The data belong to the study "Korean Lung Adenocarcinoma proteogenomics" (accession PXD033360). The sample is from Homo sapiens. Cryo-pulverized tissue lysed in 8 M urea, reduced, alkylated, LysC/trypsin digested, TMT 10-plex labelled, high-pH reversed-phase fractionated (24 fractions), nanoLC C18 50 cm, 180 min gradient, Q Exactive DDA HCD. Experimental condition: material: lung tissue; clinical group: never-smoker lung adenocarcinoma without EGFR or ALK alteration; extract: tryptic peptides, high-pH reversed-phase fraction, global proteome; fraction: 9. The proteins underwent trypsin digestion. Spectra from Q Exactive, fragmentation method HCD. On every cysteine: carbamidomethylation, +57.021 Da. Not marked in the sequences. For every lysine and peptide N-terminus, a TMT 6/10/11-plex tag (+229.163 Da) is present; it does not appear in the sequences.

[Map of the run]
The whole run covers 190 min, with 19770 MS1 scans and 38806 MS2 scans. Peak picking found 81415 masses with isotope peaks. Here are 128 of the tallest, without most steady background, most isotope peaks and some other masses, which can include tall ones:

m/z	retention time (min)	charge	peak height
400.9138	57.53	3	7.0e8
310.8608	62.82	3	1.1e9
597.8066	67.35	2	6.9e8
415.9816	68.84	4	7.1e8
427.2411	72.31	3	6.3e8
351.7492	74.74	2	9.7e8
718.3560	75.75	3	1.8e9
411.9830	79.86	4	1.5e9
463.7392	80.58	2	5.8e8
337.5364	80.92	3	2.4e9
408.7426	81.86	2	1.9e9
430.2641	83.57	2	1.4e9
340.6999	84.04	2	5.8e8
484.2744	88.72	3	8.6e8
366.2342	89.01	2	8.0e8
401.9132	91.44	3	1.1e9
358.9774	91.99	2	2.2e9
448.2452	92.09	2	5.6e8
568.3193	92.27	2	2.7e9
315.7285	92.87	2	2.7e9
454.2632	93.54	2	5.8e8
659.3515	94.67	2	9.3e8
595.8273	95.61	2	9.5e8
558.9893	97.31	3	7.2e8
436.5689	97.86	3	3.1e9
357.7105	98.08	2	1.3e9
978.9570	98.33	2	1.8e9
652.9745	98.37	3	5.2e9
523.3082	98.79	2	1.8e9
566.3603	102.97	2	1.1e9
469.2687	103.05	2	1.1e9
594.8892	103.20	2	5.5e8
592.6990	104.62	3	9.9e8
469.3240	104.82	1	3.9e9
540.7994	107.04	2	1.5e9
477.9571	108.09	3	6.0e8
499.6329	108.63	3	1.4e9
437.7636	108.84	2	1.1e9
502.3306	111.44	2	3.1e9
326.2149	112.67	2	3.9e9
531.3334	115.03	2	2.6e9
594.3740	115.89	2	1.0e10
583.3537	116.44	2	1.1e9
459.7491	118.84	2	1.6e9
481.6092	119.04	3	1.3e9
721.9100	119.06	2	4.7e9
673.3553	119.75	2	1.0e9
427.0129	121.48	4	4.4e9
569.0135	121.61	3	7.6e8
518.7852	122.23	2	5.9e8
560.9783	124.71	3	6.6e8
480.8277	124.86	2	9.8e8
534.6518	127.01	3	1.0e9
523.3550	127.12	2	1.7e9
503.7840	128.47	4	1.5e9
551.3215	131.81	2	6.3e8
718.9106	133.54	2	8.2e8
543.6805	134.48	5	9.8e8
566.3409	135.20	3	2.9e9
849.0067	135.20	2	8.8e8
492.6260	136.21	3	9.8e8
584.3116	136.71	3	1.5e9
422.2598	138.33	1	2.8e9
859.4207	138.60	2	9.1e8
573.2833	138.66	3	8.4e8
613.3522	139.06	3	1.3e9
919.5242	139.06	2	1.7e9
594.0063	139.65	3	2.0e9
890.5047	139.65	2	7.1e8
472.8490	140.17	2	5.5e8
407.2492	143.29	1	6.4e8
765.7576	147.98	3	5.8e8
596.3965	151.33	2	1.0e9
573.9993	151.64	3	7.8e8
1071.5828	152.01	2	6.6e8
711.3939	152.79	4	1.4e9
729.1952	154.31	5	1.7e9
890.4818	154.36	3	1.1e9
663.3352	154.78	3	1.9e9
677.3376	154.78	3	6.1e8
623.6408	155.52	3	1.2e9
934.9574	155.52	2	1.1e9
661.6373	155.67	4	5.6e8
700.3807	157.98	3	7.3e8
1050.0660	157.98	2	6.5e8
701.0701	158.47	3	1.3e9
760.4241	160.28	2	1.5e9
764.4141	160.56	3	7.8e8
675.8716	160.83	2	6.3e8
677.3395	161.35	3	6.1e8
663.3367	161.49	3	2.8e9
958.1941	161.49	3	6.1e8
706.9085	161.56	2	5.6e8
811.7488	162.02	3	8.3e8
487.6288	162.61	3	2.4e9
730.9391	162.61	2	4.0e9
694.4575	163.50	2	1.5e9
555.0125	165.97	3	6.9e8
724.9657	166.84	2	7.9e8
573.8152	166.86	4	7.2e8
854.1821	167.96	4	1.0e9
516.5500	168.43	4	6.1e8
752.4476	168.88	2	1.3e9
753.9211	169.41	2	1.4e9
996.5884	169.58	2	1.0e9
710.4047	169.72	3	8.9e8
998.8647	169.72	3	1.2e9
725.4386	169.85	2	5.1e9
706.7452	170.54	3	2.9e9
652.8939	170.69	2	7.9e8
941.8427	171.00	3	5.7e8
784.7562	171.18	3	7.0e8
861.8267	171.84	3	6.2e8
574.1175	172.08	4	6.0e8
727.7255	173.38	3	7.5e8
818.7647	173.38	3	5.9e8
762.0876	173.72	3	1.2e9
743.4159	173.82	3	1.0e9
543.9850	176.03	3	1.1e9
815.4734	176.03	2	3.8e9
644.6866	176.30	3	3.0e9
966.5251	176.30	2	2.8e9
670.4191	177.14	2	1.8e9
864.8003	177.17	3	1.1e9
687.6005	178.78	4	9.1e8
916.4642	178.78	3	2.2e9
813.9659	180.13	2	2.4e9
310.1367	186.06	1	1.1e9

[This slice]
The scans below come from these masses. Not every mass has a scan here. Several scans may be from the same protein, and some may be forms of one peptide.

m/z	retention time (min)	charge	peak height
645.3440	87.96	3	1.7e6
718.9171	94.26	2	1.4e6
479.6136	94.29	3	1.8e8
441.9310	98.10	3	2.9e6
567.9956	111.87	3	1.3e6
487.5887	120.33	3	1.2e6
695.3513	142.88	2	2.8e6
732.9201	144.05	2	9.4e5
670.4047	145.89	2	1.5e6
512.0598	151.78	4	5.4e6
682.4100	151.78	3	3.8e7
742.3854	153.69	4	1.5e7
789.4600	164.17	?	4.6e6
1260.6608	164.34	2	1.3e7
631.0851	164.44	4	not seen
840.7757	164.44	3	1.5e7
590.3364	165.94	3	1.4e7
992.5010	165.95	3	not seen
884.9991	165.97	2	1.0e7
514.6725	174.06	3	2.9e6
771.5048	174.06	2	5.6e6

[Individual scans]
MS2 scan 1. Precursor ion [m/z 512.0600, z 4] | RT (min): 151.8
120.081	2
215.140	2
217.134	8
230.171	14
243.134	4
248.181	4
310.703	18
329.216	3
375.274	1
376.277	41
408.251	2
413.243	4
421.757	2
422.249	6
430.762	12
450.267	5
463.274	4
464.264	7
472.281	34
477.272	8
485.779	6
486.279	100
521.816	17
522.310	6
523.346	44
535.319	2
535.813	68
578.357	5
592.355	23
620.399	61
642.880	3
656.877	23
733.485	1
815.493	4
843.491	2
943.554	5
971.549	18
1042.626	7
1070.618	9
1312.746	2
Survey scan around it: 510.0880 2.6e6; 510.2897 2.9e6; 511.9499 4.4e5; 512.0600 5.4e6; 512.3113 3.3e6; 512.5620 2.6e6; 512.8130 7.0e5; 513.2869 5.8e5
Best hit: RVAEGTQVLELPFK
Estimated probability: 99%
Other possibilities: n/a
Identified fragments: 376.277 [y1], 523.346 [y2], 620.399 [y3], 310.703 [y3(2+)], 733.485 [y4], 843.491 [b6], 422.249 [b6(2+)], 971.549 [b7], 486.279 [b7(2+)], 1070.618 [b8], 535.813 [b8(2+)], 592.355 [b9(2+)], 1312.746 [b10], 656.877 [b10(2+)], 413.243 [b6-18(2+)], 477.272 [b7-18(2+)], 815.493 [a6], 943.554 [a7], 1042.626 [a8], 215.140 [int LE-28], 243.134 [int LE], 120.081 [immonium F], 230.171 [tag ion]

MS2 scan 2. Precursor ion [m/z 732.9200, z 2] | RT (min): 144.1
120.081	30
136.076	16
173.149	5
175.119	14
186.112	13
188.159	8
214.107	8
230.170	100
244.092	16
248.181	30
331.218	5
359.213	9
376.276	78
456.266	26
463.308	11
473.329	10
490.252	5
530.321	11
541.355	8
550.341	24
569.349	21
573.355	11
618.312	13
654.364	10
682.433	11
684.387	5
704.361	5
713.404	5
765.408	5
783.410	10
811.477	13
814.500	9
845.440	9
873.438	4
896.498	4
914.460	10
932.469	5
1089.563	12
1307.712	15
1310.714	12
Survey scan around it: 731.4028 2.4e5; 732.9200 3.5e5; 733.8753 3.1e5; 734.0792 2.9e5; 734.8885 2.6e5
Best hit: PELIEYDK
Estimated probability: 99%
Other possibilities: n/a
Identified fragments: 376.276 [y1], 654.364 [y3], 783.410 [y4], 896.498 [y5], 456.266 [b2], 569.349 [b3], 682.433 [b4], 811.477 [b5], 1089.563 [b7], 541.355 [a3], 136.076 [immonium Y], 230.170 [tag ion]

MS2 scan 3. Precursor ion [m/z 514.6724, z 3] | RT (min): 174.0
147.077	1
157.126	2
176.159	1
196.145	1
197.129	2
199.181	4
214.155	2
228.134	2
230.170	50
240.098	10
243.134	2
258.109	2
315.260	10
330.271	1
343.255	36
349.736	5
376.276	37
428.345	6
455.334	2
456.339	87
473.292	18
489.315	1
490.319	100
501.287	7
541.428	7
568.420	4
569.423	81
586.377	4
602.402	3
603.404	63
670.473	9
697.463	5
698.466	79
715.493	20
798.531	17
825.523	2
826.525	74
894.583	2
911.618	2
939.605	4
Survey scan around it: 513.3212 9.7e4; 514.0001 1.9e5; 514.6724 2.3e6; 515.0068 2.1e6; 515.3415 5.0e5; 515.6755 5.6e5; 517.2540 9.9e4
Best hit: LLLEQILNK
Estimated probability: 99%
Other possibilities: n/a
Identified fragments: 376.276 [y1], 490.319 [y2], 603.404 [y3], 343.255 [b1], 456.339 [b2], 569.423 [b3], 698.466 [b4], 826.525 [b5], 939.605 [b6], 473.292 [y2-17], 586.377 [y3-17], 315.260 [a1], 428.345 [a2], 541.428 [a3], 670.473 [a4], 798.531 [a5], 911.618 [a6], 228.134 [int LN], 240.098 [int EQ-18], 243.134 [int LE], 258.109 [int EQ], 230.170 [tag ion]

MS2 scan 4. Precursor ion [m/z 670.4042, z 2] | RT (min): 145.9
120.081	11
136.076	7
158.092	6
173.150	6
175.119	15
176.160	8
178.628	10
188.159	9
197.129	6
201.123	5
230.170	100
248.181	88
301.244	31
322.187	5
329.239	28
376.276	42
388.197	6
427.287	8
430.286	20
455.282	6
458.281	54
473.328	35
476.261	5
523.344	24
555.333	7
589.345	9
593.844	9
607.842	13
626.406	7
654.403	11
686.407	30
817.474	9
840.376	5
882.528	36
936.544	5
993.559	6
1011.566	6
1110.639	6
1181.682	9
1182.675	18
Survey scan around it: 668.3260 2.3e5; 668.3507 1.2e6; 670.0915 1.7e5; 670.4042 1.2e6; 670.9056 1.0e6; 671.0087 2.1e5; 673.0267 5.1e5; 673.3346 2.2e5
Best hit: VEPVYFK
Estimated probability: 99%
Other possibilities: n/a
Identified fragments: 376.276 [y1], 523.344 [y2], 686.407 [y3], 882.528 [y5], 1011.566 [y6], 329.239 [b1], 458.281 [b2], 555.333 [b3], 654.403 [b4], 993.559 [y6-18], 301.244 [a1], 430.286 [a2], 626.406 [a4], 197.129 [int PV], 120.081 [immonium F], 136.076 [immonium Y], 230.170 [tag ion]

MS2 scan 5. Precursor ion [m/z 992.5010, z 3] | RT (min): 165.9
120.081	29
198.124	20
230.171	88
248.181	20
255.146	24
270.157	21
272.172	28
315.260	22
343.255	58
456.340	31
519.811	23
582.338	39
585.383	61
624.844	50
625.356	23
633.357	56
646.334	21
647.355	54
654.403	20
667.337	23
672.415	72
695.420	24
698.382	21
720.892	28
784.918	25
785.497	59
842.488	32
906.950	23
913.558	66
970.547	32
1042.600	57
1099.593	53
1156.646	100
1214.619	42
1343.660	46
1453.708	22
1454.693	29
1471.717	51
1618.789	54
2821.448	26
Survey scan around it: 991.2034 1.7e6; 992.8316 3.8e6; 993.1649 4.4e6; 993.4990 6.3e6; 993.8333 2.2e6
Best hit: LLESLQENHFQEDEQFLGAVM(ox)PR
Estimated probability: 99%
Other possibilities: n/a
Identified fragments: 272.172 [y2], 646.334 [y6], 343.255 [b1], 456.340 [b2], 585.383 [b3], 672.415 [b4], 785.497 [b5], 913.558 [b6], 1042.600 [b7], 1156.646 [b8], 647.355 [b9(2+)], 720.892 [b10(2+)], 784.918 [b11(2+)], 906.950 [b13(2+)], 255.146 [y2-17], 582.338 [y6-64], 695.420 [y7-64], 842.488 [y8-64], 970.547 [y9-64], 1099.593 [y10-64], 1214.619 [y11-64], 1471.717 [y13-64], 1618.789 [y14-64], 654.403 [b4-18], 1343.660 [b21-18(2+)], 315.260 [a1], 120.081 [immonium F], 230.171 [tag ion]

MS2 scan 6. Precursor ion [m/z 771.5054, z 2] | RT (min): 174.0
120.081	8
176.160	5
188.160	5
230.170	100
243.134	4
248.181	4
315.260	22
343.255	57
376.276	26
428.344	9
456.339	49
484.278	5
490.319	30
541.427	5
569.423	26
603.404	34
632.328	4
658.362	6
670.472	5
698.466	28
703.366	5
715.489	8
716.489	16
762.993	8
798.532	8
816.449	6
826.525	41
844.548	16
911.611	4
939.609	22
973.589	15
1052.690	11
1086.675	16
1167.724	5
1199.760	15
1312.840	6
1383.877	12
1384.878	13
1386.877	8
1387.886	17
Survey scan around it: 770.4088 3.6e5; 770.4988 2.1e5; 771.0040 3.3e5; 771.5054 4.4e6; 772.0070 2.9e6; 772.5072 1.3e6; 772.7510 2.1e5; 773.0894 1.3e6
Same neutral mass as scan 3, at another charge and at about the same time. The peaks in common include that scan's b2, b3, b4, b5, b6, y1, y2 and y3.
Best hit: LLLEQILNK
Estimated probability: 99%
Other possibilities: n/a
Identified fragments: 376.276 [y1], 490.319 [y2], 603.404 [y3], 716.489 [y4], 844.548 [y5], 973.589 [y6], 1086.675 [y7], 1199.760 [y8], 343.255 [b1], 456.339 [b2], 569.423 [b3], 698.466 [b4], 826.525 [b5], 939.609 [b6], 1052.690 [b7], 315.260 [a1], 428.344 [a2], 541.427 [a3], 670.472 [a4], 798.532 [a5], 911.611 [a6], 762.993 [precursor-17(2+)], 243.134 [int LE], 484.278 [int LLEQ], 230.170 [tag ion]

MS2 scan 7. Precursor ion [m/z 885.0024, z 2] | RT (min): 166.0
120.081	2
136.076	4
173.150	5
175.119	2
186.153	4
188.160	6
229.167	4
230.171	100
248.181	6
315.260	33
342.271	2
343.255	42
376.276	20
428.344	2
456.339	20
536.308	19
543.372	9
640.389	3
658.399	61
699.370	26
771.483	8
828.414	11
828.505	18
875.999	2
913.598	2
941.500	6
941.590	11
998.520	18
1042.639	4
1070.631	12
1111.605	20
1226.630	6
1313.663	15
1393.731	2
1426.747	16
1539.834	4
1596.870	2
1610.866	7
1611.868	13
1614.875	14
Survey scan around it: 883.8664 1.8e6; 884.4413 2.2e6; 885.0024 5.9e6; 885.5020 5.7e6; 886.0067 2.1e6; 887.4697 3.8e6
Best hit: ILSDIGLEYCK
Estimated probability: 99%
Other possibilities: n/a
Identified fragments: 376.276 [y1], 536.308 [y2], 699.370 [y3], 828.414 [y4], 941.500 [y5], 998.520 [y6], 1111.605 [y7], 1226.630 [y8], 1313.663 [y9], 1426.747 [y10], 343.255 [b1], 456.339 [b2], 543.372 [b3], 658.399 [b4], 771.483 [b5], 828.505 [b6], 941.590 [b7], 1070.631 [b8], 1393.731 [b10], 640.389 [b4-18], 315.260 [a1], 428.344 [a2], 913.598 [a7], 1042.639 [a8], 875.999 [precursor-18(2+)], 136.076 [immonium Y], 230.171 [tag ion]

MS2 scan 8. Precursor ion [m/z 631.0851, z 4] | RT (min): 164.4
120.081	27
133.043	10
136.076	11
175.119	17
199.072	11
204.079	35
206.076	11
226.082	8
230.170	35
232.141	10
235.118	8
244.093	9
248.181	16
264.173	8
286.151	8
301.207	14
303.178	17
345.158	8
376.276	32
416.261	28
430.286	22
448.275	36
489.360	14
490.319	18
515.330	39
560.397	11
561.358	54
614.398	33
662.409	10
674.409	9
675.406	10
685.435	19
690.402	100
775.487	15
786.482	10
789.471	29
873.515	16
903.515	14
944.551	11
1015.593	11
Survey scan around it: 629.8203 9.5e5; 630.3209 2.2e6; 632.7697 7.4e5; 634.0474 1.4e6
Best hit: AFLEVNEEGSEAAASTAVVIAGR as its M+1 isotope
Estimated probability: 99%
Other possibilities: n/a
Identified fragments: 175.119 [y1], 232.141 [y2], 303.178 [y3], 416.261 [y4], 515.330 [y5], 614.398 [y6], 685.435 [y7], 786.482 [y8], 873.515 [y9], 944.551 [y10], 1015.593 [y11], 301.207 [b1], 448.275 [b2], 561.358 [b3], 690.402 [b4], 789.471 [b5], 903.515 [b6], 286.151 [y3-17], 662.409 [a4], 226.082 [int NE-18], 244.093 [int NE], 120.081 [immonium F], 230.170 [tag ion]

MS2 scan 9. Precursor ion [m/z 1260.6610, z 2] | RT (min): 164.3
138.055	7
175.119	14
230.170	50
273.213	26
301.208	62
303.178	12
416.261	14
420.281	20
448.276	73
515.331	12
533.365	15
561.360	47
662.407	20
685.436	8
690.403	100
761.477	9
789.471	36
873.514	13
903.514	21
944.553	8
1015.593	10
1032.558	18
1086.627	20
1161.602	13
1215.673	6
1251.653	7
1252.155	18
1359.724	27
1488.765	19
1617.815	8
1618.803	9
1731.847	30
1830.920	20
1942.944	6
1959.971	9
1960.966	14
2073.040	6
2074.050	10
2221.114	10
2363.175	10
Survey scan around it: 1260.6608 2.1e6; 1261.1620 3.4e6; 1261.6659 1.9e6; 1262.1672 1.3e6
Best hit: AFLEVNEEGSEAAASTAVVIAGR
Estimated probability: 99%
Other possibilities: n/a
Identified fragments: 175.119 [y1], 303.178 [y3], 416.261 [y4], 515.331 [y5], 685.436 [y7], 873.514 [y9], 944.553 [y10], 1015.593 [y11], 1086.627 [y12], 1215.673 [y13], 1359.724 [y15], 1488.765 [y16], 1617.815 [y17], 1731.847 [y18], 1830.920 [y19], 1959.971 [y20], 2073.040 [y21], 301.208 [b1], 448.276 [b2], 561.360 [b3], 690.403 [b4], 789.471 [b5], 903.514 [b6], 1032.558 [b7], 1161.602 [b8], 1942.944 [y20-17], 273.213 [a1], 420.281 [a2], 533.365 [a3], 662.407 [a4], 761.477 [a5], 1251.653 [precursor-18(2+)], 1252.155 [precursor-17(2+)], 230.170 [tag ion], 1960.966 [y20+i], 2074.050 [y21+i]

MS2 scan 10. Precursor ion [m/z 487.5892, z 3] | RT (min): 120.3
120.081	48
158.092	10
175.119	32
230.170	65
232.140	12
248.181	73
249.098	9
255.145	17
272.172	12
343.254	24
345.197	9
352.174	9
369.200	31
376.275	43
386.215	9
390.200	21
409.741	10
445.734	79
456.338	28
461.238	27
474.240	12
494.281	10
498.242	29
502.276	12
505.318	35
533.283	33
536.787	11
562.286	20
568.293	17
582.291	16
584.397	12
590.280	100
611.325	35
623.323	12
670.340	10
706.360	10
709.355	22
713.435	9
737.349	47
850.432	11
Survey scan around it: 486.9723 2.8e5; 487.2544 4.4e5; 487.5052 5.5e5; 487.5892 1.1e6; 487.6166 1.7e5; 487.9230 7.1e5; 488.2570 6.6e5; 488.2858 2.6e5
Best hit: CAEFILEHGR
Estimated probability: 99%
Other possibilities: n/a
Identified fragments: 175.119 [y1], 232.140 [y2], 369.200 [y3], 498.242 [y4], 611.325 [y5], 390.200 [b1], 461.238 [b2], 590.280 [b3], 737.349 [b4], 850.432 [b5], 158.092 [y1-17], 352.174 [y3-17], 562.286 [a3], 709.355 [a4], 120.081 [immonium F], 230.170 [tag ion]

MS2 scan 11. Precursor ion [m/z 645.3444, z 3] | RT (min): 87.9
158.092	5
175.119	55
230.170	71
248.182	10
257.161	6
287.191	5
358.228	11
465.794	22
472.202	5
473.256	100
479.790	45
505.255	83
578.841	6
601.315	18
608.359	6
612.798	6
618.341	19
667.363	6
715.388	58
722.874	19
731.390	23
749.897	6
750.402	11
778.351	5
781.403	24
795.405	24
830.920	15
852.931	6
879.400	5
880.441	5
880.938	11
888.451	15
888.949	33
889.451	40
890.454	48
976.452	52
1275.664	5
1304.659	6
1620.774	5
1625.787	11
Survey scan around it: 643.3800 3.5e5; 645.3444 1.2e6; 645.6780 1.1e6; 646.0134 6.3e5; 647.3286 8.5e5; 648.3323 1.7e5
Best hit: GADQKPTSADCAVR
Estimated probability: 99%
Other possibilities: n/a
Identified fragments: 175.119 [y1], 505.255 [y4], 778.351 [y7], 879.400 [y8], 976.452 [y9], 667.363 [y10(2+)], 731.390 [y11(2+)], 287.191 [b1], 358.228 [b2], 473.256 [b3], 601.315 [b4], 479.790 [b5(2+)], 578.841 [b7(2+)], 715.388 [b10(2+)], 795.405 [b11(2+)], 830.920 [b12(2+)], 158.092 [y1-17], 257.161 [y2-17], 722.874 [y11-17(2+)], 472.202 [int PTSAD], 230.170 [tag ion]

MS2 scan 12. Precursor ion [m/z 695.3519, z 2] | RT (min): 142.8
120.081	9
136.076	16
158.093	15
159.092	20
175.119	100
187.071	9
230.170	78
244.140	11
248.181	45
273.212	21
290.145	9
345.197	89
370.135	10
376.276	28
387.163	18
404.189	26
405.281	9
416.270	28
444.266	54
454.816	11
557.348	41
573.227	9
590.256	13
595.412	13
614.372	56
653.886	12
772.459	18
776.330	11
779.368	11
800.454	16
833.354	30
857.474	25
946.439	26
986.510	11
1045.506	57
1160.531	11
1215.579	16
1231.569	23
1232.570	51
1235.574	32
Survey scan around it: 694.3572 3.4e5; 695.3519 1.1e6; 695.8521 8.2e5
Best hit: DVLGWGENDR
Estimated probability: 99%
Other possibilities: n/a
Identified fragments: 175.119 [y1], 290.145 [y2], 404.189 [y3], 590.256 [y5], 776.330 [y6], 833.354 [y7], 946.439 [y8], 1045.506 [y9], 345.197 [b1], 444.266 [b2], 557.348 [b3], 614.372 [b4], 800.454 [b5], 857.474 [b6], 986.510 [b7], 1215.579 [b9], 158.093 [y1-17], 387.163 [y3-17], 573.227 [y5-17], 416.270 [a2], 772.459 [a5], 187.071 [int GE], 159.092 [immonium W], 230.170 [tag ion]

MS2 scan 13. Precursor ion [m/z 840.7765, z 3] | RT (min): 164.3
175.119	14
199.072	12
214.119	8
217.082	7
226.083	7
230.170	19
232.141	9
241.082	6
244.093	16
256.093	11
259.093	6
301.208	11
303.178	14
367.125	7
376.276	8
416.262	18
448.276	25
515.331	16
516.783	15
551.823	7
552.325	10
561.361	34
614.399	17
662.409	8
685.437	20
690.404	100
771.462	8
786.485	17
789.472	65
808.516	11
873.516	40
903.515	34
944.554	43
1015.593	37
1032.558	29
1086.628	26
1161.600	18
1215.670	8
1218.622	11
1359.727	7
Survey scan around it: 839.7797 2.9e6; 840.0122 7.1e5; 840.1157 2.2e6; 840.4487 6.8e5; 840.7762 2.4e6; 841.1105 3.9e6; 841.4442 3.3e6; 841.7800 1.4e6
The same neutral mass as scan 9, in a different charge state and at about the same time. Recurring here: that scan's y5, y7, y9, y10, y11, y12, y13 and y15.
Best hit: AFLEVNEEGSEAAASTAVVIAGR
Estimated probability: 99%
Other possibilities: n/a
Identified fragments: 175.119 [y1], 232.141 [y2], 303.178 [y3], 416.262 [y4], 515.331 [y5], 614.399 [y6], 685.437 [y7], 786.485 [y8], 873.516 [y9], 944.554 [y10], 1015.593 [y11], 1086.628 [y12], 1215.670 [y13], 1359.727 [y15], 301.208 [b1], 448.276 [b2], 561.361 [b3], 690.404 [b4], 789.472 [b5], 903.515 [b6], 1032.558 [b7], 1161.600 [b8], 1218.622 [b9], 771.462 [b5-18], 662.409 [a4], 199.072 [int SE-18], 214.119 [int VN], 217.082 [int SE], 226.083 [int NE-18], 241.082 [int EE-18], 244.093 [int NE], 259.093 [int EE], 230.170 [tag ion]

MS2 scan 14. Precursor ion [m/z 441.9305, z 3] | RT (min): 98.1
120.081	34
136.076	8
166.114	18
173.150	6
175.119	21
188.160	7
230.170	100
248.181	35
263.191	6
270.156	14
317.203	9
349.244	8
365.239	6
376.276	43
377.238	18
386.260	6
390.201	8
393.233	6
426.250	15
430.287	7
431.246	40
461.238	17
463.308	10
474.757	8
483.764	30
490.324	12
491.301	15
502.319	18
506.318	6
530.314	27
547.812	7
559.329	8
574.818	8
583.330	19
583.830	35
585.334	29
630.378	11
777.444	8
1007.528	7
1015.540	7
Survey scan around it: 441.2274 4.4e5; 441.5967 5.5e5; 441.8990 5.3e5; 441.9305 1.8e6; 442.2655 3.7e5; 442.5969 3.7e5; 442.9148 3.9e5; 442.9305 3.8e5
Best hit: SNVFRDK
Estimated probability: 99%
Other possibilities: n/a
Identified fragments: 376.276 [y1], 491.301 [y2], 317.203 [b1], 431.246 [b2], 530.314 [b3], 474.757 [b6(2+)], 630.378 [y3-17], 777.444 [y4-17], 502.319 [a3], 120.081 [immonium F], 230.170 [tag ion]

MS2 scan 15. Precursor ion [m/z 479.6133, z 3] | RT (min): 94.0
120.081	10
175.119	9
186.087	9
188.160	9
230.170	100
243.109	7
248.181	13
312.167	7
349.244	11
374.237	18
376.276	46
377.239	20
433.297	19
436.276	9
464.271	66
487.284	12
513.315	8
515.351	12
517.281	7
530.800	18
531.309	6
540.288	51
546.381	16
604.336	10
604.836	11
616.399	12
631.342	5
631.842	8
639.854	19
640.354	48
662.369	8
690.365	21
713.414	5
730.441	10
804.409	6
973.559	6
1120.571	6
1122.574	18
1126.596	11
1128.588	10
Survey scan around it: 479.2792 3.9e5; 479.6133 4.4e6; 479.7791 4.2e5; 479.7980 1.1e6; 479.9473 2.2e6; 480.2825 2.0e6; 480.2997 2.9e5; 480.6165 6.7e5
Best hit: FSPENTRK
Estimated probability: 99%
Other possibilities: n/a
Identified fragments: 376.276 [y1], 374.237 [y4(2+)], 973.559 [y6], 487.284 [y6(2+)], 530.800 [y7(2+)], 377.239 [b1], 464.271 [b2], 690.365 [b4], 804.409 [b5], 515.351 [y2-17], 616.399 [y3-17], 730.441 [y4-17], 349.244 [a1], 436.276 [a2], 662.369 [a4], 120.081 [immonium F], 230.170 [tag ion]

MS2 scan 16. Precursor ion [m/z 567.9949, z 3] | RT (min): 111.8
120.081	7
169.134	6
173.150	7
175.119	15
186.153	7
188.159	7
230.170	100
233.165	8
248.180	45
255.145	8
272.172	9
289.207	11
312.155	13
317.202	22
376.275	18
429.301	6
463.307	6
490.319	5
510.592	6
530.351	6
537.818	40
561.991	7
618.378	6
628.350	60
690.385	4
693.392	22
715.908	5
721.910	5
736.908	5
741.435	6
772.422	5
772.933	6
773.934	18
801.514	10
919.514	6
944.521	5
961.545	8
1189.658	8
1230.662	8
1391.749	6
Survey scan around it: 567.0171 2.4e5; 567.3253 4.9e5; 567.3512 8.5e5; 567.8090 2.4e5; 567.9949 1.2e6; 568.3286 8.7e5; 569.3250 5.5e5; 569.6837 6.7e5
Best hit: SPVDICTAKPR
Estimated probability: 99%
Other possibilities: n/a
Identified fragments: 175.119 [y1], 272.172 [y2], 801.514 [y5], 961.545 [y6], 537.818 [y7(2+)], 1189.658 [y8], 693.392 [y10(2+)], 317.202 [b1], 628.350 [b4], 741.435 [b5], 715.908 [b9(2+)], 255.145 [y2-17], 944.521 [y6-17], 289.207 [a1], 561.991 [precursor-18(3+)], 312.155 [int PVD], 429.301 [int AK], 530.351 [int TAK], 690.385 [int CTAK], 230.170 [tag ion]

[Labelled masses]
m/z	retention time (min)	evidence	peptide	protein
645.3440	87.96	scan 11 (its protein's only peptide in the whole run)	GADQKPTSADCAVR	SUGP2 (rests on one peptide)
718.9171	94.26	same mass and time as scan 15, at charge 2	FSPENTRK	SERPINC1
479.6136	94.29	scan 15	FSPENTRK	SERPINC1
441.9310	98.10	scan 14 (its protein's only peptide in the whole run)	SNVFRDK	NOP14 (rests on one peptide)
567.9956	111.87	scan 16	SPVDICTAKPR	SERPINC1
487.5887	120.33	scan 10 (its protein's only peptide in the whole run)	CAEFILEHGR	ARHGAP25 (rests on one peptide)
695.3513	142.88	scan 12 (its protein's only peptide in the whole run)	DVLGWGENDR	PPP1CC (rests on one peptide)
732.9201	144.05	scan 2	PELIEYDK	ACTN4
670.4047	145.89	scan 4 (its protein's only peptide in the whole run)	VEPVYFK	CYGB (rests on one peptide)
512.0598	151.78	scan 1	RVAEGTQVLELPFK	SERPINC1
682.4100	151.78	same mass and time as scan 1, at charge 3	RVAEGTQVLELPFK	SERPINC1
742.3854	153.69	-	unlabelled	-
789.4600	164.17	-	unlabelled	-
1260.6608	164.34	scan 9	AFLEVNEEGSEAAASTAVVIAGR	SERPINC1
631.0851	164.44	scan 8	AFLEVNEEGSEAAASTAVVIAGR as its M+1 isotope	SERPINC1
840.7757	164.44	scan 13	AFLEVNEEGSEAAASTAVVIAGR	SERPINC1
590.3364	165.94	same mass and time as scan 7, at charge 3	ILSDIGLEYCK	ADNP
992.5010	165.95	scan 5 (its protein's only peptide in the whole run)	LLESLQENHFQEDEQFLGAVM(ox)PR	SEPHS1 (rests on one peptide)
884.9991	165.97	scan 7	ILSDIGLEYCK	ADNP
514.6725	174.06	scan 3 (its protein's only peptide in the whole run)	LLLEQILNK	ORC5 (rests on one peptide)
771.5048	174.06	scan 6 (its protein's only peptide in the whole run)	LLLEQILNK	ORC5 (rests on one peptide)

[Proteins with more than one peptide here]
- Scans 1, 8, 9, 13, 15 and 16: 4 peptides of Antithrombin-III (SERPINC1, P01008). These scans cover residues 35-45, 261-268, 294-307 and 403-425 of its 464 residues.